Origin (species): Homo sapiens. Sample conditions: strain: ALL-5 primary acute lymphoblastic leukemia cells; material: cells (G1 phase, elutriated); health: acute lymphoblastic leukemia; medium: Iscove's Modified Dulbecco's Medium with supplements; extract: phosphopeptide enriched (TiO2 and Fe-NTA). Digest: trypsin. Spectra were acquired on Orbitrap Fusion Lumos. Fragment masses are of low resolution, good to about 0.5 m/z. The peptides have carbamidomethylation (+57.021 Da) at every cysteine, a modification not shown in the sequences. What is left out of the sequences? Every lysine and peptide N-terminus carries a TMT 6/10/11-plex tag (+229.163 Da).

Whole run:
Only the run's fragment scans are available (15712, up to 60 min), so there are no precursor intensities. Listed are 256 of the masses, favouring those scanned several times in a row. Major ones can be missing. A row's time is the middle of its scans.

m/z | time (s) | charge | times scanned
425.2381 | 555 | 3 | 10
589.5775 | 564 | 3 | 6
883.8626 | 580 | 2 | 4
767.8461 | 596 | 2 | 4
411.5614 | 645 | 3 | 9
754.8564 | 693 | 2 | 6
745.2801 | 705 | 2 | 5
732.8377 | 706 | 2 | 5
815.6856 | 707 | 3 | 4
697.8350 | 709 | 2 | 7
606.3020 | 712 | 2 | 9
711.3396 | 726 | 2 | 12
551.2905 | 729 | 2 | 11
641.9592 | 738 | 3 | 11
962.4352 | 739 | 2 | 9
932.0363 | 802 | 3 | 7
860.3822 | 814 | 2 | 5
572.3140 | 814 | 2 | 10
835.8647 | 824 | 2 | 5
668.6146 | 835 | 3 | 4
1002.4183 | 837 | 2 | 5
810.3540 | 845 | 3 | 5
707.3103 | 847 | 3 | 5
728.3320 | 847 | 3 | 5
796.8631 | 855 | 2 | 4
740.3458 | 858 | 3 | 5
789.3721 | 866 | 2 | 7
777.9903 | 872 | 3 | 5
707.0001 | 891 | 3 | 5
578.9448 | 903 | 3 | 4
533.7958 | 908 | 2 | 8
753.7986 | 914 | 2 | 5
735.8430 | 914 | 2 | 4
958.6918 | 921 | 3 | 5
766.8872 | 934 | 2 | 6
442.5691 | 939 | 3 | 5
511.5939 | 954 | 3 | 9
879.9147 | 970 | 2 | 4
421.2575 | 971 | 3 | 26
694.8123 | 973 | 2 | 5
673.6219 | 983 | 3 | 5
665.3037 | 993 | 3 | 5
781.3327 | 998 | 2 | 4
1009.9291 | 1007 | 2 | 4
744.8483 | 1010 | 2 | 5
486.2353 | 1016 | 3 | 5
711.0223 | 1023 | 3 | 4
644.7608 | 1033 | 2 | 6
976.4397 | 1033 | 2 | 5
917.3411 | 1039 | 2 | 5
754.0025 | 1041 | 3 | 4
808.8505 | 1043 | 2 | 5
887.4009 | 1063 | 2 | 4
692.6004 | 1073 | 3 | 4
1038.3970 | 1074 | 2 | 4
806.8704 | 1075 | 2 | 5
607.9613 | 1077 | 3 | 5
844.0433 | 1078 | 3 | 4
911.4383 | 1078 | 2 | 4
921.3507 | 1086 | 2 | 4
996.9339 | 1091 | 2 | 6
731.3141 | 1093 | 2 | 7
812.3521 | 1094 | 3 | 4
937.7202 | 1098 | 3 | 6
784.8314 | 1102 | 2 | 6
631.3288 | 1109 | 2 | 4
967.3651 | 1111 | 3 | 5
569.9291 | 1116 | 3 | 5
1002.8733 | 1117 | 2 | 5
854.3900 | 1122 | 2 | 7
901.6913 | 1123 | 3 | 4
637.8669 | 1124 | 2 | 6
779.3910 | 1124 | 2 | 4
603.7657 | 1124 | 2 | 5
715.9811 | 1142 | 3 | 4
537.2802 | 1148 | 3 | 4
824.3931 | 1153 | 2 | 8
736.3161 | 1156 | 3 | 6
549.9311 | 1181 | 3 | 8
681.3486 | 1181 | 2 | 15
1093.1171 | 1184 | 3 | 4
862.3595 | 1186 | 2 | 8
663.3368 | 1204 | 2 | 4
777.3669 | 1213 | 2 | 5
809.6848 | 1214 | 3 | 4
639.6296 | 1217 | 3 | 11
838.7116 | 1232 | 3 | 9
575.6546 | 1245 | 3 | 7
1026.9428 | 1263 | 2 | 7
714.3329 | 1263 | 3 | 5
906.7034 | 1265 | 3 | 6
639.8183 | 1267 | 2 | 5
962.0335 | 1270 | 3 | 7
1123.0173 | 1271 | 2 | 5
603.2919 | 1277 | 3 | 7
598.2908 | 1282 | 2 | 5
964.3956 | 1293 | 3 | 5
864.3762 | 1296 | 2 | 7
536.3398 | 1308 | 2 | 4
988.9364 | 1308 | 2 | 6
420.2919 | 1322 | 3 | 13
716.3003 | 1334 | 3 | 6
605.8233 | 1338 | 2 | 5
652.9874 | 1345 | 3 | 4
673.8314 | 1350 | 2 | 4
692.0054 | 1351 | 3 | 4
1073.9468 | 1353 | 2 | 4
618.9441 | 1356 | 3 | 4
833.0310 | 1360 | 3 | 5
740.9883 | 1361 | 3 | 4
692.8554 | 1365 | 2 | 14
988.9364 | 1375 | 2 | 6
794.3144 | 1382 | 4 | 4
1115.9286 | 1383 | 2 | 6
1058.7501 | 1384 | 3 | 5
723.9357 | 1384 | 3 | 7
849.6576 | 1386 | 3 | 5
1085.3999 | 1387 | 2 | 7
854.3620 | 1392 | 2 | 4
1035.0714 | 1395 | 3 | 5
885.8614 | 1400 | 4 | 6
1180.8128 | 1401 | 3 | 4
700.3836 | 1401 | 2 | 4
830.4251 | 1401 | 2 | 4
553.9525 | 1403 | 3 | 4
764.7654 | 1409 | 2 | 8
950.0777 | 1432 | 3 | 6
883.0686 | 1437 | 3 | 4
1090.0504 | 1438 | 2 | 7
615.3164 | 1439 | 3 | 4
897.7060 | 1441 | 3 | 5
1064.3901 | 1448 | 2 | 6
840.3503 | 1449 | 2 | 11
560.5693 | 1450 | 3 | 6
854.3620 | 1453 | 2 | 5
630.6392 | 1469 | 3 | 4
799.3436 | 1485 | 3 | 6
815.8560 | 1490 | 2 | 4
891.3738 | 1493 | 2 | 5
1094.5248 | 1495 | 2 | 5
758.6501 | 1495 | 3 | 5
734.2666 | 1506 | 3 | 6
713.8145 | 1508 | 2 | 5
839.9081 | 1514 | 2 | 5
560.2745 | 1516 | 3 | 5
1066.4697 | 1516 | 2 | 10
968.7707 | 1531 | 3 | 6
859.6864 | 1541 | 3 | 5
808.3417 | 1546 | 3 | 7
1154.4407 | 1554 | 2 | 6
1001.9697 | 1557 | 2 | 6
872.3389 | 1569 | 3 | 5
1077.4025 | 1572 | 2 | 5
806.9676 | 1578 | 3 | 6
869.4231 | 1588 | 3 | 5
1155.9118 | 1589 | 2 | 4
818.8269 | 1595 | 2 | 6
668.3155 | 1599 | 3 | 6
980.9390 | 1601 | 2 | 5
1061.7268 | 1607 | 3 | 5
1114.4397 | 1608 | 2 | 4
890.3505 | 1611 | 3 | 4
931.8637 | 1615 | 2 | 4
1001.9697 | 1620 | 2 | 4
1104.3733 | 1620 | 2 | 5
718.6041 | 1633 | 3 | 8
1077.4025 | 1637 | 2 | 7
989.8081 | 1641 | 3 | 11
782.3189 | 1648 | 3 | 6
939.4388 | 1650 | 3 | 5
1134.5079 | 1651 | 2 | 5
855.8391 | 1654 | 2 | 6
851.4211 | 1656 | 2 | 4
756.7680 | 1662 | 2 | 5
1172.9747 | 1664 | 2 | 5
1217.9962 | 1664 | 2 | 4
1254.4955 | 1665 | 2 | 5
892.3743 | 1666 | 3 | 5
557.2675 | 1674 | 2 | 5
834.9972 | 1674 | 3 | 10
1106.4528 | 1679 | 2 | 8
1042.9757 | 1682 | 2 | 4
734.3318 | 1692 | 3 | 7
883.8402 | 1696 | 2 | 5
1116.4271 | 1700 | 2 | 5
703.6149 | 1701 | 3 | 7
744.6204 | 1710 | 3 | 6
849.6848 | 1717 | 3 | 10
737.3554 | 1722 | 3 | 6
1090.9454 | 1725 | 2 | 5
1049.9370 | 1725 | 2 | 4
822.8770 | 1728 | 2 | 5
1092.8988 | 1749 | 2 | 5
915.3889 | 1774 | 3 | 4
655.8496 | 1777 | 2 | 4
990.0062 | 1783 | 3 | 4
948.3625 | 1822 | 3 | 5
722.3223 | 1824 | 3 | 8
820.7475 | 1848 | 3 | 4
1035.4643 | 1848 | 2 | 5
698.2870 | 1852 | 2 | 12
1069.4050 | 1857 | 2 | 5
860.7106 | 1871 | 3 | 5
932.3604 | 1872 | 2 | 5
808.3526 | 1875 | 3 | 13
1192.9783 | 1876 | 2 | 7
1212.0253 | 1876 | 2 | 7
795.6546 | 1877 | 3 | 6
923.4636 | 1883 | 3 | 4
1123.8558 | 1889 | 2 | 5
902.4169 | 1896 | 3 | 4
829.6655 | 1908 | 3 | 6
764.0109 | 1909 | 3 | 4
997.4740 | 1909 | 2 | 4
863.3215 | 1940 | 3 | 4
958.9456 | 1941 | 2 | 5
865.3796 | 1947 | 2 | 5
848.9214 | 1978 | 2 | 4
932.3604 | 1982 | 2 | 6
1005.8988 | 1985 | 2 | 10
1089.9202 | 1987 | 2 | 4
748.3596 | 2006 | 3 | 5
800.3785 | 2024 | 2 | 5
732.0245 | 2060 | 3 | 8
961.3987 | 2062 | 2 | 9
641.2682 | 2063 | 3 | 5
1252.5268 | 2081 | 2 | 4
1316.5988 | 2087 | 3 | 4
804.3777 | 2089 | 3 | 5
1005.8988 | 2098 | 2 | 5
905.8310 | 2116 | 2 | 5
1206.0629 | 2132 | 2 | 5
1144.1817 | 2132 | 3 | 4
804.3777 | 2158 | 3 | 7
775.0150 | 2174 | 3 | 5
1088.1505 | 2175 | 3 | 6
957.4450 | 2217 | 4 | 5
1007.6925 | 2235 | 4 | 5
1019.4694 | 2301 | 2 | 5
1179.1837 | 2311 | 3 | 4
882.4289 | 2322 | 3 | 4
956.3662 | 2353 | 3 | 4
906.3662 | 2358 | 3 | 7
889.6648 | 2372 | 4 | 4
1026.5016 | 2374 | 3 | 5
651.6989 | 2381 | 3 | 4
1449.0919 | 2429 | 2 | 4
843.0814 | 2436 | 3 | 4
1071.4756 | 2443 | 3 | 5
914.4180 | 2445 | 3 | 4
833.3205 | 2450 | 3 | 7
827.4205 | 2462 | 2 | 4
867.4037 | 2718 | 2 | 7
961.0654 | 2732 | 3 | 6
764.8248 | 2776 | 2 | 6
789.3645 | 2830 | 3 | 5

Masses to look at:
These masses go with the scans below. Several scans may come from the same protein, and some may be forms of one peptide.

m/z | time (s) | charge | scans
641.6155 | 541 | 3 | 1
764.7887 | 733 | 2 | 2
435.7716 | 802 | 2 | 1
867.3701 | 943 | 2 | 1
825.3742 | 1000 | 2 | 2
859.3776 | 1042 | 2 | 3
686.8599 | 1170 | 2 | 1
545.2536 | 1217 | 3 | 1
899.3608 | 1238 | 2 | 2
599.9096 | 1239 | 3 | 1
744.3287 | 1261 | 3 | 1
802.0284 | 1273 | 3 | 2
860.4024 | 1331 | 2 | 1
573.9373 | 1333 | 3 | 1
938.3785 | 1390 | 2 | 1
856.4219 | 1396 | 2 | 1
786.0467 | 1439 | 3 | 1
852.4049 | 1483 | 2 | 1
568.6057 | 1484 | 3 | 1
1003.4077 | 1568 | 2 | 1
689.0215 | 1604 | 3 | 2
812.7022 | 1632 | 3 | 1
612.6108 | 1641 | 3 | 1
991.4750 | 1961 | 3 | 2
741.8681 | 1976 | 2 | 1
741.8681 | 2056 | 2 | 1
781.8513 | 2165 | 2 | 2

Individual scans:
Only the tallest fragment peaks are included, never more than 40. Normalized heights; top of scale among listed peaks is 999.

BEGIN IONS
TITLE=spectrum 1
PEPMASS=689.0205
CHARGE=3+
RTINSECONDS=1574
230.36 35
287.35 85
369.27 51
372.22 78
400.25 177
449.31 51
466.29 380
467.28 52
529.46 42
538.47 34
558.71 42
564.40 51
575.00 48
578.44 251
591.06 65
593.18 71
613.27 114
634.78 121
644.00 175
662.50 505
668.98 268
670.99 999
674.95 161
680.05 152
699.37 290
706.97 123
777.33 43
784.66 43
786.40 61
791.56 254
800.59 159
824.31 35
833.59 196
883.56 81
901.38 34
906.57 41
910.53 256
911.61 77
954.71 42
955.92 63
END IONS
Putative IDs:
1. GLPS[+79.9663]DYGRPLSFPPPR [80%]
2. GLPSDY[+79.9663]GRPLSFPPPR [15%]
Source protein: Phosphatidylinositol 3,4,5-trisphosphate 5-phosphatase 2 (INPPL1, O15357)
Ions assigned (best match): 369.27 [y3]; 466.29 [y4]; 613.27 [y5]; 910.53 [y8]; 644.00 [y11^2+]; 833.59 [y14^2+]; 287.35 [b1]; 400.25 [b2]; 578.44 [b8^2+]; 800.59 [b12^2+]; 449.31 [y4-NH3]; 901.38 [b7-H3PO4]; 529.46 [b8-H3PO4^2+]; 791.56 [b12-H2O^2+]; 372.22 [a2]; 634.78 [b10-H3PO4^2+ or y11-H2O^2+]; 467.28 [y4 iso1]; 911.61 [y8 iso1]

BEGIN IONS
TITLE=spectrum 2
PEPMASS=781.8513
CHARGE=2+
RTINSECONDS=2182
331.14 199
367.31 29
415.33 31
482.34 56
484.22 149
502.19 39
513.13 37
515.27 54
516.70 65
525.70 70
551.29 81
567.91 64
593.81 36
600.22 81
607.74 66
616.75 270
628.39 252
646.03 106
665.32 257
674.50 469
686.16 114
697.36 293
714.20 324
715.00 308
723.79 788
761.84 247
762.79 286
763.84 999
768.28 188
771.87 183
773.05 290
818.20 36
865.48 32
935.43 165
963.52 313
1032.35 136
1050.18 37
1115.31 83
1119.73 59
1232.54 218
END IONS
Putative IDs:
1. TPSLS[+79.9663]PASS[+79.9663]LDV [80%]
2. TPSLS[+79.9663]PAS[+79.9663]SLDV [20%]
Source protein: Echinoderm microtubule-associated protein-like 3 (EML3, Q32P44)
Ions assigned (best match): 513.13 [y4]; 600.22 [y5]; 768.28 [y7]; 331.14 [b1]; 515.27 [b3]; 628.39 [b4]; 963.52 [b7]; 415.33 [y4-H3PO4]; 502.19 [y5-H3PO4]; 697.36 [b5-H3PO4]; 865.48 [b7-H3PO4]; 674.50 [b11-H3PO4^2+]; 935.43 [y8 or a7]; 1232.54 [y11 or b10-H3PO4]; 773.05 [p-H2O^2+]

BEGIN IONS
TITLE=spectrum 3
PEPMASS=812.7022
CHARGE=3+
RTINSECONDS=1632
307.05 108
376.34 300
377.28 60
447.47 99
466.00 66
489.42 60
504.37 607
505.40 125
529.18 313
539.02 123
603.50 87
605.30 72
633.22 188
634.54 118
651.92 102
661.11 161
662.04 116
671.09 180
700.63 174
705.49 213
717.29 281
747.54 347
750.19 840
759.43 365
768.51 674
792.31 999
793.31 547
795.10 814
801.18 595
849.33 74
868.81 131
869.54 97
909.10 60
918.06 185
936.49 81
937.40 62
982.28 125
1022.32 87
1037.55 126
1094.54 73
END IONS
Putative IDs:
1. FTGVASGSTGS[+79.9663]TGSCS[+79.9663]VGAK [40%]
2. FTGVASGSTGS[+79.9663]TGS[+79.9663]CSVGAK [20%]
3. FTGVASGSTGSTGS[+79.9663]CS[+79.9663]VGAK [10%]
4. FTGVASGSTGS[+79.9663]T[+79.9663]GSCSVGAK [10%]
Source protein: Serine/threonine-protein kinase tousled-like 1 (TLK1, Q9UKI8), if the peptide is right
Ions assigned (best match): 376.34 [y1]; 447.47 [y2]; 504.37 [y3]; 603.50 [y4]; 466.00 [y6^2+]; 700.63 [y11^2+]; 377.28 [b1]; 634.54 [b4]; 705.49 [b5]; 936.49 [b8]; 1037.55 [b9]; 1094.54 [b10]; 539.02 [b10-H2O^2+]; 633.22 [b12-H3PO4^2+]; 868.81 [b16-H3PO4^2+]; 918.06 [b17-H3PO4^2+]; 982.28 [b19-H3PO4^2+]; 505.40 [y3 iso1]; 937.40 [b8 iso1]

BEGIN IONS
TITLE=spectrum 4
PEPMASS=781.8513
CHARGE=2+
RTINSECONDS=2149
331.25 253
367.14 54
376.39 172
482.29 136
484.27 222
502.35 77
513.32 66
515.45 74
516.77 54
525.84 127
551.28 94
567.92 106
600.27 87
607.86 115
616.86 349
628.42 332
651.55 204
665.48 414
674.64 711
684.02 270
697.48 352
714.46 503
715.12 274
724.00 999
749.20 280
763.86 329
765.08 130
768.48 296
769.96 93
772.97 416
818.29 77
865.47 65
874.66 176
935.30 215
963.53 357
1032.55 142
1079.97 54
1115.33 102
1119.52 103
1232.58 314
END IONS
Putative IDs:
1. TPSLS[+79.9663]PASS[+79.9663]LDV [55%]
2. TPSLS[+79.9663]PAS[+79.9663]SLDV [40%]
Source protein: Echinoderm microtubule-associated protein-like 3 (EML3, Q32P44)
Ions assigned (best match): 513.32 [y4]; 600.27 [y5]; 768.48 [y7]; 935.30 [y8]; 1232.58 [y11]; 331.25 [b1]; 515.45 [b3]; 628.42 [b4]; 963.53 [b7]; 502.35 [y5-H3PO4]; 697.48 [b5-H3PO4]; 865.47 [b7-H3PO4]; 1032.55 [b8-H2O]; 1119.52 [b9-H3PO4]; 772.97 [p-H2O^2+]

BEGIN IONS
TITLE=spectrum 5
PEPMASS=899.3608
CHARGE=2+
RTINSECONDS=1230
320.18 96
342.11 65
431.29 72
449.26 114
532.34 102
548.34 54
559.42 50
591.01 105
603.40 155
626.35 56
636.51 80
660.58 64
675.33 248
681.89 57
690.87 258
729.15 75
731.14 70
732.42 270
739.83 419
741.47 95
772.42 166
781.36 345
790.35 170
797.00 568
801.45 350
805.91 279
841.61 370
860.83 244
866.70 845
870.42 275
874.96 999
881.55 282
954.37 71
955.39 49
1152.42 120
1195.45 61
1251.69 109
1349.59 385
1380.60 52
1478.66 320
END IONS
Putative IDs:
1. SNTAGS[+79.9663]QS[+79.9663]QVETEA [99%]
Source protein: Peptidyl-prolyl cis-trans isomerase FKBP4 (FKBP4, Q02790)
Ions assigned: 320.18 [y3]; 449.26 [y4]; 548.34 [y5]; 1195.45 [y10]; 431.29 [b2]; 532.34 [b3]; 603.40 [b4]; 660.58 [b5]; 1349.59 [b10]; 1478.66 [b11]; 954.37 [y8-NH3]; 1152.42 [b9-H3PO4]; 1251.69 [b10-H3PO4]; 1380.60 [b11-H3PO4]

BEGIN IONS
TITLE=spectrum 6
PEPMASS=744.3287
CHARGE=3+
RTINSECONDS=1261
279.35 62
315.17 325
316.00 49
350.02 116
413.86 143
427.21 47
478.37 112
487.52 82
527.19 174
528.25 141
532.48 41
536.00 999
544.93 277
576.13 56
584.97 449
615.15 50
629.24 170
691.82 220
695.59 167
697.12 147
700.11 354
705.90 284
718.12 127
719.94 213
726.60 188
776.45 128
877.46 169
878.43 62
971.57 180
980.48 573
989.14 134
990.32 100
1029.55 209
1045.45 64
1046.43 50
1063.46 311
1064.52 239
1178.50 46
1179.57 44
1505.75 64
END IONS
Putative IDs:
1. QRDS[+79.9663]QEDWTTFTHDR [99%]
Source protein: Phosphatidylinositol 3,4,5-trisphosphate 5-phosphatase 2 (INPPL1, O15357)
Ions assigned: 427.21 [y3]; 528.25 [y4]; 776.45 [y6]; 877.46 [y7]; 1063.46 [y8]; 532.48 [y8^2+]; 1178.50 [y9]; 718.12 [y11^2+]; 315.17 [b3^2+]; 527.19 [b6^2+]; 584.97 [b7^2+]; 971.57 [b13^2+]; 1045.45 [y8-H2O]; 350.02 [b4-H3PO4^2+]; 413.86 [b5-H3PO4^2+]; 478.37 [b6-H3PO4^2+]; 536.00 [b7-H3PO4^2+]; 629.24 [b3 or b8-H3PO4^2+]; 878.43 [y7 iso1]; 1064.52 [y8 iso1]

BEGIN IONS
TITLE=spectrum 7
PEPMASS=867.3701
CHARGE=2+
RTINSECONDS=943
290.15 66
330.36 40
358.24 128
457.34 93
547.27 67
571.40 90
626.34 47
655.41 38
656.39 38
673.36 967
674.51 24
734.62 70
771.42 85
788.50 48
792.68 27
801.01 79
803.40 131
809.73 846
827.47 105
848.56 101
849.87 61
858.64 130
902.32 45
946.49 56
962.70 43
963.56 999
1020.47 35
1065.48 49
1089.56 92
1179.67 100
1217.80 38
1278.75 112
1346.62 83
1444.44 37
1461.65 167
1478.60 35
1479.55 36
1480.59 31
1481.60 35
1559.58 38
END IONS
Putative IDs:
1. QVNYNDGS[+79.9663]QEDR [99%]
Source protein: Chromodomain-helicase-DNA-binding protein 4 (CHD4, Q14839)
Ions assigned: 290.15 [y2]; 547.27 [y4]; 771.42 [y6]; 358.24 [b1]; 457.34 [b2]; 571.40 [b3]; 734.62 [b4]; 848.56 [b5]; 963.56 [b6]; 1020.47 [b7]; 1559.58 [b11]; 673.36 [y6-H3PO4]; 788.50 [y7-H3PO4]; 902.32 [y8-H3PO4]; 1065.48 [y9-H3PO4]; 1179.67 [y10-H3PO4]; 1278.75 [y11-H3PO4]; 946.49 [b6-NH3]; 1089.56 [b8-H3PO4]; 1217.80 [b9-H3PO4]; 1346.62 [b10-H3PO4]; 1461.65 [b11-H3PO4]; 330.36 [a1]; 858.64 [p-H2O^2+]; 674.51 [y6-H3PO4 iso1]

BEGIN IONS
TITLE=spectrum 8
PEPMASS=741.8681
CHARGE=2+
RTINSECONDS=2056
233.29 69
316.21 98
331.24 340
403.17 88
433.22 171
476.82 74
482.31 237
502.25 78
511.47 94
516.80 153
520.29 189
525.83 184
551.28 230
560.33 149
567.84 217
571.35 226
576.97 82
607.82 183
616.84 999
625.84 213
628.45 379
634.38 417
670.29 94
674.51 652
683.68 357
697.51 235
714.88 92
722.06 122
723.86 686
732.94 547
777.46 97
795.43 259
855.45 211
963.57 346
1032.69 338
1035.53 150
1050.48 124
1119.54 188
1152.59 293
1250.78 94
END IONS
Putative IDs:
1. TPSLS[+79.9663]PASSLDV [98%]
Source protein: Echinoderm microtubule-associated protein-like 3 (EML3, Q32P44)
Ions assigned: 233.29 [y2]; 433.22 [y4]; 520.29 [y5]; 855.45 [y8]; 1152.59 [y11]; 331.24 [b1]; 628.45 [b4]; 795.43 [b5]; 963.57 [b7]; 1050.48 [b8]; 1250.78 [b10]; 502.25 [y5-H2O]; 697.51 [b5-H3PO4]; 777.46 [b5-H2O]; 476.82 [b8-H3PO4^2+]; 1119.54 [b9-H2O]; 732.94 [p-H2O^2+]

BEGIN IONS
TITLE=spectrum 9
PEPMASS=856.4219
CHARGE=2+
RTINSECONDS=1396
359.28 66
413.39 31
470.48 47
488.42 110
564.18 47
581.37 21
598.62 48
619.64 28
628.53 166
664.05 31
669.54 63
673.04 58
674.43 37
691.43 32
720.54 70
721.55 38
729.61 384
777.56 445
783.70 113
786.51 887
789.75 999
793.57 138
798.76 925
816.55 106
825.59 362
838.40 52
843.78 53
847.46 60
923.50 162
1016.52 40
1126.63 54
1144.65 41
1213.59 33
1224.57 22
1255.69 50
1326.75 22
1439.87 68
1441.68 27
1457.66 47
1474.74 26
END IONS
Putative IDs:
1. EEWDARQS[+79.9663]IIR [99%]
Source protein: ADP-ribosylation factor-like protein 6-interacting protein 4 (ARL6IP4, Q66PJ3)
Ions assigned: 923.50 [y7]; 1224.57 [y9]; 359.28 [b1]; 488.42 [b2]; 674.43 [b3]; 789.75 [b4]; 1016.52 [b6]; 1144.65 [b7]; 598.62 [y5-H3PO4]; 825.59 [y7-H3PO4]; 413.39 [y7-H3PO4^2+]; 1255.69 [y10-H3PO4]; 628.53 [y10-H3PO4^2+]; 1213.59 [b8-H3PO4]; 1326.75 [b9-H3PO4]; 664.05 [b9-H3PO4^2+]; 1439.87 [b10-H3PO4]; 720.54 [b10-H3PO4^2+]; 847.46 [p-H2O^2+]

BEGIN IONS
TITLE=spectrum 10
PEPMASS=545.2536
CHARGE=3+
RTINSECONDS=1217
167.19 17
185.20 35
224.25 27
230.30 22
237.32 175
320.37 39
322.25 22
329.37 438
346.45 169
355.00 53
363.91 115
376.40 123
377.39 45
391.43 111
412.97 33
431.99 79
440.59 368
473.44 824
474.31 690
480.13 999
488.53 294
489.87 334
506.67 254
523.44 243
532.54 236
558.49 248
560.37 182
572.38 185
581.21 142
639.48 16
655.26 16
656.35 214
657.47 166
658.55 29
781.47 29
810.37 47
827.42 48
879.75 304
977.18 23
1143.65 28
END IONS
Putative IDs:
1. MS[+79.9663]QPGS[+79.9663]PSPK [99%]
Source protein: Chromodomain-helicase-DNA-binding protein 4 (CHD4, Q14839)
Ions assigned: 376.40 [y1]; 473.44 [y2]; 237.32 [y2^2+]; 560.37 [y3]; 657.47 [y4]; 329.37 [y4^2+]; 412.97 [y5^2+]; 489.87 [y7^2+]; 656.35 [b3]; 810.37 [b5]; 639.48 [y4-H2O]; 363.91 [y5-H3PO4^2+]; 558.49 [b3-H3PO4]; 480.13 [b6-H2O^2+]; 532.54 [b8-H3PO4^2+]; 572.38 [b8-H2O^2+]; 581.21 [b8^2+ or b9-H3PO4^2+]; 377.39 [y1 iso1]; 658.55 [y4 iso1]

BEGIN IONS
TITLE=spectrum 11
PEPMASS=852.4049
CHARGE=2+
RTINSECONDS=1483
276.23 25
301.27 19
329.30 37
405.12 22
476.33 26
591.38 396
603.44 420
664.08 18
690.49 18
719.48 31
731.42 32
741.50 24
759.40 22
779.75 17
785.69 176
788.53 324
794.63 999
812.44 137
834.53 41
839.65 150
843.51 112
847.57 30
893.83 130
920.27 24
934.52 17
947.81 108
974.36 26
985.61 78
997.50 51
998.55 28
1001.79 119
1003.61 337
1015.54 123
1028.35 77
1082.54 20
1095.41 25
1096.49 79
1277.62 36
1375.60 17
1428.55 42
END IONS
Putative IDs:
1. VFDQQSS[+79.9663]PMVTR [90%]
2. VFDQQS[+79.9663]SPMVTR [10%]
Source protein: Phosphatidylinositol 3,4,5-trisphosphate 5-phosphatase 2 (INPPL1, O15357)
Ions assigned (best match): 276.23 [y2]; 603.44 [y5]; 985.61 [y8]; 1375.60 [y11]; 329.30 [b1]; 476.33 [b2]; 591.38 [b3]; 719.48 [b4]; 847.57 [b5]; 934.52 [b6]; 759.40 [y7-H3PO4]; 1015.54 [y9-H3PO4]; 1095.41 [y9-H2O]; 1096.49 [y9-NH3]; 1277.62 [y11-H3PO4]; 1003.61 [b7-H3PO4]; 301.27 [a1]; 843.51 [p-H2O^2+]

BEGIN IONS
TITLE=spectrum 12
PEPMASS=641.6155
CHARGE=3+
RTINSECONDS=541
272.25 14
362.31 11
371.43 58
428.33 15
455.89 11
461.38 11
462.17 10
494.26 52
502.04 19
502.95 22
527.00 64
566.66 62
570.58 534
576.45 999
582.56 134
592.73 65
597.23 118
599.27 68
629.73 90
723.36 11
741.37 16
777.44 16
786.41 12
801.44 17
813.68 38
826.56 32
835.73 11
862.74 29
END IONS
Putative IDs:
1. RNS[+79.9663]SSSSS[+79.9663]PSERPR [5%]
2. RNSS[+79.9663]SSSS[+79.9663]PSERPR [5%]
3. RNSSS[+79.9663]SSS[+79.9663]PSERPR [5%]
4. RNSSSS[+79.9663]SS[+79.9663]PSERPR [5%]
Source protein: Echinoderm microtubule-associated protein-like 3 (EML3, Q32P44), if the peptide is right
Ions assigned (best match): 371.43 [y6^2+]; 576.45 [y10-H2O^2+]; 582.56 [b8-H2O^2+]

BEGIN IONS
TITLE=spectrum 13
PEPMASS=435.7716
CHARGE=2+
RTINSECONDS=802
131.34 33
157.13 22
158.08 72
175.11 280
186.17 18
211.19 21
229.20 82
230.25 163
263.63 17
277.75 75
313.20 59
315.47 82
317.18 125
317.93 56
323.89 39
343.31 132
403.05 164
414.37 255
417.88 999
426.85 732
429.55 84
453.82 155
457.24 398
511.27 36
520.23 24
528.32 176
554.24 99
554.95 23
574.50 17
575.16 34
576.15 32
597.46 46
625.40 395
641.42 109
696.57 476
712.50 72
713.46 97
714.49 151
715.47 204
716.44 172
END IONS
Putative IDs:
1. LGGPAAR [99%]
Source protein: Phospholipase DDHD1 (DDHD1, Q8NEL9)
Ions assigned: 175.11 [y1]; 317.18 [y3]; 414.37 [y4]; 528.32 [y6]; 343.31 [b1]; 457.24 [b3]; 554.24 [b4]; 625.40 [b5]; 696.57 [b6]; 157.13 [y1-H2O]; 158.08 [y1-NH3]; 229.20 [y2-NH3]; 511.27 [y6-NH3]; 597.46 [a5]; 426.85 [p-H2O^2+]

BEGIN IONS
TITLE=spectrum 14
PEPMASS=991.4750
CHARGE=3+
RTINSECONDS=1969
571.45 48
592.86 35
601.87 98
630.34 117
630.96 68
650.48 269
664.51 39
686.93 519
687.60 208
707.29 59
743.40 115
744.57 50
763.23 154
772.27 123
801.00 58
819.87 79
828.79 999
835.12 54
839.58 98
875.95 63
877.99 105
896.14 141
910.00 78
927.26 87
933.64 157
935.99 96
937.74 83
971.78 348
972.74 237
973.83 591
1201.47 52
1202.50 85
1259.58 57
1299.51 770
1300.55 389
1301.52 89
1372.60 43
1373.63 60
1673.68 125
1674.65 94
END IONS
Putative IDs:
1. EPTSVSENEGISTIPS[+79.9663]PVTS[+79.9663]PVLSR [70%]
2. EPTSVSENEGISTIPS[+79.9663]PVTSPVLS[+79.9663]R [5%]
3. EPTSVSENEGISTIPS[+79.9663]PVT[+79.9663]SPVLSR [5%]
Source protein: Phospholipase DDHD1 (DDHD1, Q8NEL9), if the peptide is right
Ions assigned (best match): 571.45 [y5]; 1299.51 [y11]; 650.48 [y11^2+]; 707.29 [y12^2+]; 801.00 [y14^2+]; 743.40 [b5]; 1259.58 [b10]; 630.34 [b10^2+]; 1372.60 [b11]; 686.93 [b11^2+]; 1673.68 [b14]; 601.87 [y10^2+ or b9^2+]; 1202.50 [y10 or b9]; 744.57 [b5 iso1]; 1300.55 [y11 iso1]; 1674.65 [b14 iso1]

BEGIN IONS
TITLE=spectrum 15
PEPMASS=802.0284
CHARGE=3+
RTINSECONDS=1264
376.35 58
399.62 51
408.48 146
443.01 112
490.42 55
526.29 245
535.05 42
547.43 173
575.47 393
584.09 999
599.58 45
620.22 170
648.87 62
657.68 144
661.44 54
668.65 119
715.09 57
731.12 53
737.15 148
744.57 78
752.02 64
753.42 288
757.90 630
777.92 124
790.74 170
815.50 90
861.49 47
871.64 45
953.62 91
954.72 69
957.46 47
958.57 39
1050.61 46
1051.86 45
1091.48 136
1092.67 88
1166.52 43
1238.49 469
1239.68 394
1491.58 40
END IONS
Putative IDs:
1. EGNTTEDDFPSS[+79.9663]PGNGNK [90%]
2. EGNTTEDDFPS[+79.9663]SPGNGNK [10%]
Source protein: Pre-mRNA-splicing regulator WTAP (WTAP, Q15007)
Ions assigned (best match): 376.35 [y1]; 490.42 [y2]; 547.43 [y3]; 661.44 [y4]; 815.50 [y6]; 408.48 [y6^2+]; 1166.52 [y9]; 584.09 [y9^2+]; 657.68 [y10^2+]; 715.09 [y11^2+]; 861.49 [b6]; 1091.48 [b8]; 1238.49 [b9]; 620.22 [b9^2+]; 668.65 [b10^2+]; 443.01 [y7-H3PO4^2+]; 535.05 [y9-H3PO4^2+]; 1491.58 [b12-H3PO4]; 1092.67 [b8 iso1]; 1239.68 [b9 iso1]

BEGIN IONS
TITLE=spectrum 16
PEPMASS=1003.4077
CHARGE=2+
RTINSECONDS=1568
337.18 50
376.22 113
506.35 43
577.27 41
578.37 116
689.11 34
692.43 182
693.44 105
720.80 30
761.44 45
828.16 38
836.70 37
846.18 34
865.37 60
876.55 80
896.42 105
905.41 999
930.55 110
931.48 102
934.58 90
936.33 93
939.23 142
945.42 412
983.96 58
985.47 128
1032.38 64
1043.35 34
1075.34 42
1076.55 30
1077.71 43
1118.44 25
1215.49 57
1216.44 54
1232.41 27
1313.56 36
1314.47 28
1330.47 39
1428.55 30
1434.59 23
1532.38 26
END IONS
Putative IDs:
1. LYADS[+79.9663]DS[+79.9663]GDDSDK [99%]
Source protein: Kinesin-like protein KIF1C (KIF1C, O43896)
Ions assigned: 376.22 [y1]; 578.37 [y3]; 865.37 [y6]; 1032.38 [y7]; 506.35 [b2]; 577.27 [b3]; 692.43 [b4]; 1313.56 [b9]; 1428.55 [b10]; 934.58 [y7-H3PO4]; 761.44 [b5-H3PO4]; 876.55 [b6-H3PO4]; 1043.35 [b7-H3PO4]; 1215.49 [b9-H3PO4]; 1330.47 [b10-H3PO4]

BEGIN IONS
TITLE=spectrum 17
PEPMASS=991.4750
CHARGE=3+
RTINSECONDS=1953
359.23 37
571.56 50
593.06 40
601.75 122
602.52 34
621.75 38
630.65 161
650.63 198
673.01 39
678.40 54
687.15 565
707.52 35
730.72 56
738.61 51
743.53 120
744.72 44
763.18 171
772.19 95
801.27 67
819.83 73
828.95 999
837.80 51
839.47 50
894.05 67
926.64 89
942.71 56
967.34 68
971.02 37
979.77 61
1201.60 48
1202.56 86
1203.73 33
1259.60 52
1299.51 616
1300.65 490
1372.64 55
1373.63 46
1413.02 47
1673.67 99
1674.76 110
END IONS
Putative IDs:
1. EPTSVSENEGISTIPS[+79.9663]PVTS[+79.9663]PVLSR [70%]
2. EPTSVSENEGISTIPS[+79.9663]PVTSPVLS[+79.9663]R [15%]
Source protein: Phospholipase DDHD1 (DDHD1, Q8NEL9)
Ions assigned (best match): 571.56 [y5]; 839.47 [y7]; 1299.51 [y11]; 650.63 [y11^2+]; 359.23 [b1]; 743.53 [b5]; 1259.60 [b10]; 630.65 [b10^2+]; 1372.64 [b11]; 687.15 [b11^2+]; 1673.67 [b14]; 772.19 [b13-H2O^2+]; 1202.56 [y10 or b9]; 744.72 [b5 iso1]; 1300.65 [y11 iso1]; 1373.63 [b11 iso1]; 1674.76 [b14 iso1]

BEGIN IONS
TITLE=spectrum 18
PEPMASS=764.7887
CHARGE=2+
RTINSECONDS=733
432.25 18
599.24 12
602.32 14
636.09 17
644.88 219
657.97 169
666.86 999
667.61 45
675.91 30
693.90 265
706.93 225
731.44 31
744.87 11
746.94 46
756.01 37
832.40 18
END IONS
Putative IDs:
1. NCS[+79.9663]ASTS[+79.9663]QER [50%]
2. NCSAS[+79.9663]TS[+79.9663]QER [35%]
Source protein: a variant or close relative of ADP-ribosylation factor-like protein 6-interacting protein 4 (ARL6IP4, Q66PJ3)
Ions assigned (best match): 432.25 [y3]; 599.24 [y4]; 602.32 [y5-H3PO4]; 731.44 [b5-H3PO4]; 832.40 [b6-H3PO4]; 756.01 [p-H2O^2+]

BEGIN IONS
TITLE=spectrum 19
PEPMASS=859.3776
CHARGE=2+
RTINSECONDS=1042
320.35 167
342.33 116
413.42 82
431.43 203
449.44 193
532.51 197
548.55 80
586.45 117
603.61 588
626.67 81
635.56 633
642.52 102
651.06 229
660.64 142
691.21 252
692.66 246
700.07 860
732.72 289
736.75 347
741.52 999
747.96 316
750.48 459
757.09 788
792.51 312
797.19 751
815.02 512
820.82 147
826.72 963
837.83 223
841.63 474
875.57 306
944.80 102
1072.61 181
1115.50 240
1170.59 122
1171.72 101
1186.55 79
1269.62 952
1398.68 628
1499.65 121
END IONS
Compared with scan 5, the neutral mass is about 79.97 Da lighter. Recurring here: that scan's b2, b3, b4, b5, y3, y4 and y5. Shifted by that mass: that scan's b10 to 1269.62, b11 to 1398.68, y10 to 1115.50.
Putative IDs:
1. SNTAGSQS[+79.9663]QVETEA [60%]
2. SNTAGS[+79.9663]QSQVETEA [40%]
Source protein: Peptidyl-prolyl cis-trans isomerase FKBP4 (FKBP4, Q02790)
Ions assigned (best match): 320.35 [y3]; 449.44 [y4]; 548.55 [y5]; 1115.50 [y10]; 1186.55 [y11]; 431.43 [b2]; 532.51 [b3]; 603.61 [b4]; 660.64 [b5]; 875.57 [b7]; 1170.59 [b9]; 1269.62 [b10]; 1398.68 [b11]; 1499.65 [b12]; 413.42 [b2-H2O]; 586.45 [b4-NH3]; 642.52 [b5-H2O]; 944.80 [b8-H3PO4]; 1072.61 [b9-H3PO4]

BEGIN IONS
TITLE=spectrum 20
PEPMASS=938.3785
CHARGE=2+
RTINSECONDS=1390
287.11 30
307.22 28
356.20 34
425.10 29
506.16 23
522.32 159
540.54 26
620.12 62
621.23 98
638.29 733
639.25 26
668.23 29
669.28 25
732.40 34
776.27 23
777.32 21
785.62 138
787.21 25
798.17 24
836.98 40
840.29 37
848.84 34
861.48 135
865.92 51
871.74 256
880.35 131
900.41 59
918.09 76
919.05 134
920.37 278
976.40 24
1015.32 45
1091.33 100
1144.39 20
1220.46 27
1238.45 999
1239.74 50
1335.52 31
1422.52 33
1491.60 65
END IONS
Against scan 15, this peptide measures about 528.32 Da lighter. Shared peaks include that scan's b6, b8 and b9. Moved by the same mass: scan 15's y6 to 287.11 (y3 here), y9 to 638.29 (y6 here).
Putative IDs:
1. EGNTTEDDFPSS[+79.9663]PGN [98%]
Source protein: Pre-mRNA-splicing regulator WTAP (WTAP, Q15007)
Ions assigned: 287.11 [y3]; 638.29 [y6]; 785.62 [y7]; 900.41 [y8]; 1015.32 [y9]; 1144.39 [y10]; 732.40 [b5]; 861.48 [b6]; 976.40 [b7]; 1091.33 [b8]; 1238.45 [b9]; 1335.52 [b10]; 1422.52 [b11]; 356.20 [y4-H3PO4]; 620.12 [y6-H2O]; 621.23 [y6-NH3]; 1220.46 [b9-H2O]; 1491.60 [b12-H3PO4]; 639.25 [y6 iso1]

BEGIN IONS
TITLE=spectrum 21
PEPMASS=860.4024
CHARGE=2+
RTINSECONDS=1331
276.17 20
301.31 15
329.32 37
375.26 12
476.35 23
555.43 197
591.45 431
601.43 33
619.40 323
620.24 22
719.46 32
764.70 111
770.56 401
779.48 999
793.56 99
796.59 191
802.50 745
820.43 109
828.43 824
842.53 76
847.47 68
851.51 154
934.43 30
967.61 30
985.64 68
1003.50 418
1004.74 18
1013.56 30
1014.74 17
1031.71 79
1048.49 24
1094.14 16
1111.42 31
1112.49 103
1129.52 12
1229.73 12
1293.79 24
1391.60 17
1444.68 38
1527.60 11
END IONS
Compared with scan 11, this peptide measures about 15.99 Da heavier. Shared peaks include scan 11's b1, b2, b3, b4, b5, b6 and y2. Shifted by that mass: scan 11's y5 to 619.40, y11 to 1391.60.
Putative IDs:
1. VFDQQSS[+79.9663]PM[+15.9949]VTR [95%]
2. VFDQQS[+79.9663]SPM[+15.9949]VTR [5%]
Source protein: Phosphatidylinositol 3,4,5-trisphosphate 5-phosphatase 2 (INPPL1, O15357)
Ions assigned (best match): 276.17 [y2]; 375.26 [y3]; 619.40 [y5]; 1129.52 [y9]; 1391.60 [y11]; 329.32 [b1]; 476.35 [b2]; 591.45 [b3]; 719.46 [b4]; 847.47 [b5]; 934.43 [b6]; 1444.68 [b10]; 601.43 [y5-H2O]; 1031.71 [y9-H3PO4]; 1111.42 [y9-H2O]; 1112.49 [y9-NH3]; 1293.79 [y11-H3PO4]; 1003.50 [b7-H3PO4]; 301.31 [a1]; 851.51 [p-H2O^2+]; 620.24 [y5 iso1]

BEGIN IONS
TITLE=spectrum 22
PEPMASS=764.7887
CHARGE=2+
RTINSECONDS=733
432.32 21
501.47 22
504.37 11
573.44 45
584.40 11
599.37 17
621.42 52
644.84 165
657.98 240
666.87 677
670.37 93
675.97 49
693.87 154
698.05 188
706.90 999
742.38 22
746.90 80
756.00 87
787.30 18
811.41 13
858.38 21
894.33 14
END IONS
Putative IDs:
1. NCS[+79.9663]ASTS[+79.9663]QER [60%]
2. NCS[+79.9663]AS[+79.9663]TSQER [25%]
Source protein: a variant or close relative of ADP-ribosylation factor-like protein 6-interacting protein 4 (ARL6IP4, Q66PJ3)
Ions assigned (best match): 432.32 [y3]; 599.37 [y4]; 858.38 [y7]; 504.37 [b2]; 742.38 [b4]; 501.47 [y4-H3PO4]; 573.44 [b3-H3PO4]; 811.41 [b5-H2O]; 756.00 [p-H2O^2+]

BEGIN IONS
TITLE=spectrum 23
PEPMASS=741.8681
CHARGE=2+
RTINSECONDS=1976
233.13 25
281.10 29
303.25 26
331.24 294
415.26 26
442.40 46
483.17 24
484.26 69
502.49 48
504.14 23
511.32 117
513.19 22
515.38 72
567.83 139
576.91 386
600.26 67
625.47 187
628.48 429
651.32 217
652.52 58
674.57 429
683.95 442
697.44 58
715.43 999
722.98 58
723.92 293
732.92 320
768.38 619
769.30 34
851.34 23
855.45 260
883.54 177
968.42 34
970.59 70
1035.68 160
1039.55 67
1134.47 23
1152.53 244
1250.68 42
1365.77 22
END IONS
The same precursor as scan 8. A modification may sit on another residue here, which would move the fragments between the two sites. Shared peaks include scan 8's b1, b4, b10, y2, y8 and y11.
Putative IDs:
1. TPSLSPASS[+79.9663]LDV [98%]
Source protein: Echinoderm microtubule-associated protein-like 3 (EML3, Q32P44)
Ions assigned: 233.13 [y2]; 513.19 [y4]; 600.26 [y5]; 768.38 [y7]; 855.45 [y8]; 968.42 [y9]; 1152.53 [y11]; 331.24 [b1]; 515.38 [b3]; 628.48 [b4]; 715.43 [b5]; 883.54 [b7]; 970.59 [b8]; 1250.68 [b10]; 1365.77 [b11]; 415.26 [y4-H3PO4]; 502.49 [y5-H3PO4]; 1134.47 [y11-H2O]; 697.44 [b5-H2O]; 1039.55 [b9-H3PO4]; 576.91 [b10-H3PO4^2+]; 303.25 [a1]; 732.92 [p-H2O^2+]; 769.30 [y7 iso1]

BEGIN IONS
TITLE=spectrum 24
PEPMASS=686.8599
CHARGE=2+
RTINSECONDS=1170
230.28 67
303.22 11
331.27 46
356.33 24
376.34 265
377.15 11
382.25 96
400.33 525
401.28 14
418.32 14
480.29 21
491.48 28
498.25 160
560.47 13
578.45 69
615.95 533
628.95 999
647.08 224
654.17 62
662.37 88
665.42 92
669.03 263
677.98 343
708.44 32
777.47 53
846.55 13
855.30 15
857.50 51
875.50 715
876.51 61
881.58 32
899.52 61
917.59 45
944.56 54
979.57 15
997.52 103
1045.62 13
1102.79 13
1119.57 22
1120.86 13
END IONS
Putative IDs:
1. TS[+79.9663]PLSSDK [99%]
Source protein: Histone-lysine N-methyltransferase SETDB2 (SETDB2, Q96T68)
Ions assigned: 376.34 [y1]; 491.48 [y2]; 578.45 [y3]; 665.42 [y4]; 875.50 [y6]; 331.27 [b1]; 498.25 [b2]; 708.44 [b4]; 997.52 [b7]; 857.50 [y6-H2O]; 944.56 [y7-H3PO4]; 400.33 [b2-H3PO4]; 480.29 [b2-H2O]; 777.47 [b5-H2O]; 899.52 [b7-H3PO4]; 303.22 [a1]; 677.98 [p-H2O^2+]; 377.15 [y1 iso1]; 401.28 [b2-H3PO4 iso1]; 876.51 [y6 iso1]

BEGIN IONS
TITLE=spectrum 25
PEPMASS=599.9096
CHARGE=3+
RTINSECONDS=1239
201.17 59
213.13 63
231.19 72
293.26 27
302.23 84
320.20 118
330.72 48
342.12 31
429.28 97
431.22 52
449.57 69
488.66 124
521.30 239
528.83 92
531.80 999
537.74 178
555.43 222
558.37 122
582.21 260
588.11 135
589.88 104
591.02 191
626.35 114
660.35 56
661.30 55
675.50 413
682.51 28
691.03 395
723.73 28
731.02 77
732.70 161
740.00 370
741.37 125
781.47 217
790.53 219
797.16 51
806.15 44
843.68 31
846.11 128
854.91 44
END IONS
Putative IDs:
1. SNTAGS[+79.9663]QS[+79.9663]QVETEA [85%]
Source protein: Peptidyl-prolyl cis-trans isomerase FKBP4 (FKBP4, Q02790)
Ions assigned: 320.20 [y3]; 660.35 [b5]; 675.50 [b10^2+]; 740.00 [b11^2+]; 790.53 [b12^2+]; 854.91 [b13^2+]; 201.17 [y2-H2O]; 429.28 [b7-H3PO4^2+]; 691.03 [b11-H3PO4^2+]; 731.02 [b11-H2O^2+]; 741.37 [b12-H3PO4^2+]; 781.47 [b12-H2O^2+]; 806.15 [b13-H3PO4^2+]; 846.11 [b13-H2O^2+]; 302.23 [y3-H2O or b4^2+]

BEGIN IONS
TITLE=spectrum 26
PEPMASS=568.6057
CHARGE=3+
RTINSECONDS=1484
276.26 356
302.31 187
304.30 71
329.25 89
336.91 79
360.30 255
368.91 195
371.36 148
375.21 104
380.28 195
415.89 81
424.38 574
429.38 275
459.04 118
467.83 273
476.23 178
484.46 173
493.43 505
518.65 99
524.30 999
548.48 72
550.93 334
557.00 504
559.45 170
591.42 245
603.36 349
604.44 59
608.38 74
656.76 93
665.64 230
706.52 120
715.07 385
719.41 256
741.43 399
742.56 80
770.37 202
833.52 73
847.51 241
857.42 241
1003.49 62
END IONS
The same neutral mass as scan 11, in a different charge state and at about the same time. Shared peaks include that scan's b1, b2, b3, b4, b5, y2 and y5.
Putative IDs:
1. VFDQQSS[+79.9663]PMVTR [98%]
Source protein: Phosphatidylinositol 3,4,5-trisphosphate 5-phosphatase 2 (INPPL1, O15357)
Ions assigned: 276.26 [y2]; 375.21 [y3]; 603.36 [y5]; 302.31 [y5^2+]; 770.37 [y6]; 857.42 [y7]; 429.38 [y7^2+]; 493.43 [y8^2+]; 557.00 [y9^2+]; 329.25 [b1]; 476.23 [b2]; 591.42 [b3]; 719.41 [b4]; 360.30 [b4^2+]; 847.51 [b5]; 424.38 [b5^2+]; 467.83 [b6^2+]; 715.07 [b10^2+]; 336.91 [y6-H3PO4^2+]; 380.28 [y7-H3PO4^2+]; 484.46 [y8-H2O^2+]; 548.48 [y9-H2O^2+]; 1003.49 [b7-H3PO4]; 550.93 [b8-H3PO4^2+]; 665.64 [b9^2+ or b10-H3PO4^2+]; 604.44 [y5 iso1]

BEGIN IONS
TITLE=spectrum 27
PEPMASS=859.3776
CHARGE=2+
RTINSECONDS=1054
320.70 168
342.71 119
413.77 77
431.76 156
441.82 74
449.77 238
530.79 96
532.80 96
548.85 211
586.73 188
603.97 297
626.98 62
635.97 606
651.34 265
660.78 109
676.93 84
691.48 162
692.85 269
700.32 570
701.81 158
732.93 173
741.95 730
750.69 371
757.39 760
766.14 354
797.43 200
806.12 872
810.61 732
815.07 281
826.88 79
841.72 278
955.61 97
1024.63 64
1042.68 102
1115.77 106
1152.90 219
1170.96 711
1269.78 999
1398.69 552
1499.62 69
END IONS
Compared with scan 5, the neutral mass is about 79.97 Da lighter. Shared peaks include that scan's b5. Shifted by that mass: scan 5's b10 to 1269.78, b11 to 1398.69, y10 to 1115.77.
Putative IDs:
1. SNTAGS[+79.9663]QSQVETEA [70%]
2. SNT[+79.9663]AGSQSQVETEA [15%]
3. S[+79.9663]NTAGSQSQVETEA [10%]
Source protein: Peptidyl-prolyl cis-trans isomerase FKBP4 (FKBP4, Q02790)
Ions assigned (best match): 1115.77 [y10]; 660.78 [b5]; 955.61 [b7]; 1042.68 [b8]; 1170.96 [b9]; 1269.78 [b10]; 1398.69 [b11]; 1499.62 [b12]; 1024.63 [b8-H2O]; 810.61 [p-H3PO4^2+]

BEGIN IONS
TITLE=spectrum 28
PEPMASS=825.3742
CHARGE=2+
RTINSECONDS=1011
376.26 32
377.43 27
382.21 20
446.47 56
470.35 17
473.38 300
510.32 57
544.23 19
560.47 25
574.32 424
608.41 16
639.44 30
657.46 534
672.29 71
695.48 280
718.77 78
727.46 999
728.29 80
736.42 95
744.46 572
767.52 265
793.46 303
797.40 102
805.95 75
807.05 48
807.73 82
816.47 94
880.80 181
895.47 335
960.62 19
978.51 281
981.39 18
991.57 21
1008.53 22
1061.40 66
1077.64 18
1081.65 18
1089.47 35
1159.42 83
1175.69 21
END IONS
Against scan 10, this peptide measures about 15.99 Da heavier. The peaks in common include scan 10's y1, y2, y3 and y4. Shifted by that mass: scan 10's b3 to 672.29.
Putative IDs:
1. M[+15.9949]S[+79.9663]QPGS[+79.9663]PSPK [99%]
Source protein: Chromodomain-helicase-DNA-binding protein 4 (CHD4, Q14839)
Ions assigned: 376.26 [y1]; 473.38 [y2]; 560.47 [y3]; 657.46 [y4]; 978.51 [y7]; 544.23 [b2]; 672.29 [b3]; 639.44 [y4-H2O]; 1008.53 [y8-H3PO4]; 1089.47 [y8-NH3]; 1175.69 [y9-H3PO4]; 446.47 [b2-H3PO4]; 574.32 [b3-H3PO4]; 895.47 [b6-H3PO4]; 1159.42 [b8-H2O]; 816.47 [p-H2O^2+]

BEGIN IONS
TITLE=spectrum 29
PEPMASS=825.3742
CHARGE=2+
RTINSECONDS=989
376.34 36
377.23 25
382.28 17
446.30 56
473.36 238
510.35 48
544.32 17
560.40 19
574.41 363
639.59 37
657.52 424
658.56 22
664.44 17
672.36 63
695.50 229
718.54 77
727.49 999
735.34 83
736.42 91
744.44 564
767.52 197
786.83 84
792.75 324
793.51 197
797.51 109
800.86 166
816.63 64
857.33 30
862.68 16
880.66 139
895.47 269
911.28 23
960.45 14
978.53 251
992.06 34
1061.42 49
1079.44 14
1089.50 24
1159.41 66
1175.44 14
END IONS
Same precursor as scan 28 and at about the same time. Recurring here: that scan's b2, b3, y1, y2, y3, y4 and y7.
Putative IDs:
1. M[+15.9949]S[+79.9663]QPGS[+79.9663]PSPK [99%]
Source protein: Chromodomain-helicase-DNA-binding protein 4 (CHD4, Q14839)
Ions assigned: 376.34 [y1]; 473.36 [y2]; 560.40 [y3]; 657.52 [y4]; 978.53 [y7]; 544.32 [b2]; 672.36 [b3]; 639.59 [y4-H2O]; 880.66 [y7-H3PO4]; 1089.50 [y8-NH3]; 446.30 [b2-H3PO4]; 574.41 [b3-H3PO4]; 895.47 [b6-H3PO4]; 1079.44 [b8-H3PO4]; 1159.41 [b8-H2O]; 816.63 [p-H2O^2+]; 658.56 [y4 iso1]

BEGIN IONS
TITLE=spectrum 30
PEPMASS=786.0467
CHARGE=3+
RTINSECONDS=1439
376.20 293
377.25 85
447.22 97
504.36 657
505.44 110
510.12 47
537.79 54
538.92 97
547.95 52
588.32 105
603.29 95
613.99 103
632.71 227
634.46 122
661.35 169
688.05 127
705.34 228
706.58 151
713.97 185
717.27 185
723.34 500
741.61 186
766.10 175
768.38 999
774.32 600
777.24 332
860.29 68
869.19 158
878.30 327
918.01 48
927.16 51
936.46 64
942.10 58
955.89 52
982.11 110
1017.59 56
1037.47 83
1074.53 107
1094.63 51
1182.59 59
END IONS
Putative IDs:
1. FTGVASGSTGSTGSCS[+79.9663]VGAK [80%]
2. FTGVASGSTGSTGS[+79.9663]CSVGAK [15%]
Source protein: Serine/threonine-protein kinase tousled-like 1 (TLK1, Q9UKI8)
Ions assigned (best match): 376.20 [y1]; 447.22 [y2]; 504.36 [y3]; 603.29 [y4]; 1017.59 [y7]; 1074.53 [y8]; 537.79 [y8^2+]; 588.32 [y9^2+]; 634.46 [b4]; 936.46 [b8]; 1037.47 [b9]; 1094.63 [b10]; 547.95 [b10^2+]; 713.97 [b14^2+]; 927.16 [b17^2+]; 955.89 [b18^2+]; 777.24 [y15-H3PO4^2+]; 538.92 [b10-H2O^2+]; 632.71 [b12-H2O^2+]; 661.35 [b13-H2O^2+]; 878.30 [b17-H3PO4^2+]; 918.01 [b17-H2O^2+]; 705.34 [b5 or y13-H3PO4^2+]; 982.11 [b19-H2O^2+ or y19-NH3^2+]; 505.44 [y3 iso1]

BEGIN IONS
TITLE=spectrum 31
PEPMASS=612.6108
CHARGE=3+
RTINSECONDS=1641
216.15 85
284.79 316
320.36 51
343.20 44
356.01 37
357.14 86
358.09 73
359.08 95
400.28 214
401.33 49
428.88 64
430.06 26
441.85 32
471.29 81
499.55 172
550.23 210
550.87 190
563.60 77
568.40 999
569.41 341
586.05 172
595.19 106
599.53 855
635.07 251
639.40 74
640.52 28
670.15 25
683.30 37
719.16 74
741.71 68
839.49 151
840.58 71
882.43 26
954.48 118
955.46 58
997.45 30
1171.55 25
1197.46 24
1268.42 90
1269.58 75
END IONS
Putative IDs:
1. TLS[+79.9663]EVDY[+79.9663]APAGPAR [75%]
2. T[+79.9663]LSEVDY[+79.9663]APAGPAR [25%]
Source protein: Phosphatidylinositol 3,4,5-trisphosphate 5-phosphatase 2 (INPPL1, O15357)
Ions assigned (best match): 343.20 [y3]; 400.28 [y4]; 471.29 [y5]; 568.40 [y6]; 284.79 [y6^2+]; 639.40 [y7]; 320.36 [y7^2+]; 882.43 [y8]; 441.85 [y8^2+]; 997.45 [y9]; 499.55 [y9^2+]; 839.49 [b5]; 954.48 [b6]; 1197.46 [b7]; 599.53 [b7^2+]; 1268.42 [b8]; 635.07 [b8^2+]; 683.30 [b9^2+]; 550.23 [b7-H3PO4^2+]; 586.05 [b8-H3PO4^2+]; 401.33 [y4 iso1]; 569.41 [y6 iso1]; 640.52 [y7 iso1]; 840.58 [b5 iso1]; 955.46 [b6 iso1]; 1269.58 [b8 iso1]

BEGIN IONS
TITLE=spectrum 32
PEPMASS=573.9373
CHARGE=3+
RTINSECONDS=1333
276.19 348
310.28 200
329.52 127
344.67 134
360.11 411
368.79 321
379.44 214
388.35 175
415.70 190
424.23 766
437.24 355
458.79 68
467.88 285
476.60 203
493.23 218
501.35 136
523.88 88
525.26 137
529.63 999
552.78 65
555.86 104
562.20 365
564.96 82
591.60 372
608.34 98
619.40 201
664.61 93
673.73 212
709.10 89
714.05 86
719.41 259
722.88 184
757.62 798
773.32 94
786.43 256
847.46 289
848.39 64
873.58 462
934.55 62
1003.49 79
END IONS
The same neutral mass as scan 21, in a different charge state and at about the same time. Recurring here: scan 21's b1, b3, b4, b5, b6, y2 and y5.
Putative IDs:
1. VFDQQSS[+79.9663]PM[+15.9949]VTR [99%]
Source protein: Phosphatidylinositol 3,4,5-trisphosphate 5-phosphatase 2 (INPPL1, O15357)
Ions assigned: 276.19 [y2]; 619.40 [y5]; 310.28 [y5^2+]; 786.43 [y6]; 873.58 [y7]; 437.24 [y7^2+]; 501.35 [y8^2+]; 329.52 [b1]; 591.60 [b3]; 719.41 [b4]; 847.46 [b5]; 934.55 [b6]; 467.88 [b6^2+]; 722.88 [b10^2+]; 773.32 [b11^2+]; 344.67 [y6-H3PO4^2+]; 388.35 [y7-H3PO4^2+]; 458.79 [b6-H2O^2+]; 1003.49 [b7-H3PO4]; 664.61 [b9-H2O^2+]; 714.05 [b10-H2O^2+]; 673.73 [b9^2+ or b10-H3PO4^2+]; 848.39 [b5 iso1]

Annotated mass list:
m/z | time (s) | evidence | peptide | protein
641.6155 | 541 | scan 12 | RNS[+79.9663]SSSSS[+79.9663]PSERPR (only a guess) | EML3, if the peptide is right
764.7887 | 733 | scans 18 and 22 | NCS[+79.9663]ASTS[+79.9663]QER (site uncertain) | a variant or close relative of ARL6IP4
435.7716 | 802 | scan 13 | LGGPAAR | DDHD1
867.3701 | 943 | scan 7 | QVNYNDGS[+79.9663]QEDR | CHD4
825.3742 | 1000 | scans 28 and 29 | M[+15.9949]S[+79.9663]QPGS[+79.9663]PSPK | CHD4
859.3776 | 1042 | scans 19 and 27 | SNTAGS[+79.9663]QSQVETEA (site uncertain) | FKBP4
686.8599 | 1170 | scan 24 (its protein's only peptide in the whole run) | TS[+79.9663]PLSSDK | SETDB2 (rests on one peptide)
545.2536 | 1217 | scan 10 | MS[+79.9663]QPGS[+79.9663]PSPK | CHD4
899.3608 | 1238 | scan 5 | SNTAGS[+79.9663]QS[+79.9663]QVETEA | FKBP4
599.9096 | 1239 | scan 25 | SNTAGS[+79.9663]QS[+79.9663]QVETEA | FKBP4
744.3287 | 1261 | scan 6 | QRDS[+79.9663]QEDWTTFTHDR | INPPL1
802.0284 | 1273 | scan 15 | EGNTTEDDFPSS[+79.9663]PGNGNK (site uncertain) | WTAP
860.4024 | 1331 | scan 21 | VFDQQSS[+79.9663]PM[+15.9949]VTR (site uncertain) | INPPL1
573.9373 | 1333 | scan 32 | VFDQQSS[+79.9663]PM[+15.9949]VTR | INPPL1
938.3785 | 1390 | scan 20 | EGNTTEDDFPSS[+79.9663]PGN | WTAP
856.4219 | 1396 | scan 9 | EEWDARQS[+79.9663]IIR | ARL6IP4
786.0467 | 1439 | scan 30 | FTGVASGSTGSTGSCS[+79.9663]VGAK (site uncertain) | TLK1
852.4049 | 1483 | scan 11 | VFDQQSS[+79.9663]PMVTR (site uncertain) | INPPL1
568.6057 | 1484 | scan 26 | VFDQQSS[+79.9663]PMVTR | INPPL1
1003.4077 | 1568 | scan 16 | LYADS[+79.9663]DS[+79.9663]GDDSDK | KIF1C
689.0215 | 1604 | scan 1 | GLPS[+79.9663]DYGRPLSFPPPR (site uncertain) | INPPL1
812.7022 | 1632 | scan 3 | FTGVASGSTGS[+79.9663]TGSCS[+79.9663]VGAK (only a guess) | TLK1, if the peptide is right
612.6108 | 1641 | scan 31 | TLS[+79.9663]EVDY[+79.9663]APAGPAR (site uncertain) | INPPL1
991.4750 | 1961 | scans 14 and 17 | EPTSVSENEGISTIPS[+79.9663]PVTS[+79.9663]PVLSR (site uncertain) | DDHD1
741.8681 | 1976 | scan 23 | TPSLSPASS[+79.9663]LDV | EML3
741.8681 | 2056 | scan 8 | TPSLS[+79.9663]PASSLDV | EML3
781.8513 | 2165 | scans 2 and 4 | TPSLS[+79.9663]PASS[+79.9663]LDV (site uncertain) | EML3

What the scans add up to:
- Scans 1, 6, 11, 21, 26, 31 and 32: 4 peptides of Phosphatidylinositol 3,4,5-trisphosphate 5-phosphatase 2 (INPPL1, O15357). These scans cover residues 235-246, 349-363, 1129-1142 and 1157-1172 of its 1258 residues.
- Scans 7, 10, 28 and 29: 2 peptides of Chromodomain-helicase-DNA-binding protein 4 (CHD4, Q14839). These scans cover residues 1342-1353 and 1530-1539 of its 1912 residues.
- Scans 9, 18 and 22: 2 peptides of ADP-ribosylation factor-like protein 6-interacting protein 4 (ARL6IP4, Q66PJ3) or of its close relatives.
- Scans 13 and 17: 2 peptides of Phospholipase DDHD1 (DDHD1, Q8NEL9). These scans cover residues 148-154 and 708-732 of its 900 residues. Scan 14 may belong here too.
- Scans 15 and 20: 2 peptides of Pre-mRNA-splicing regulator WTAP (WTAP, Q15007). These scans cover residues 295-312 of its 396 residues.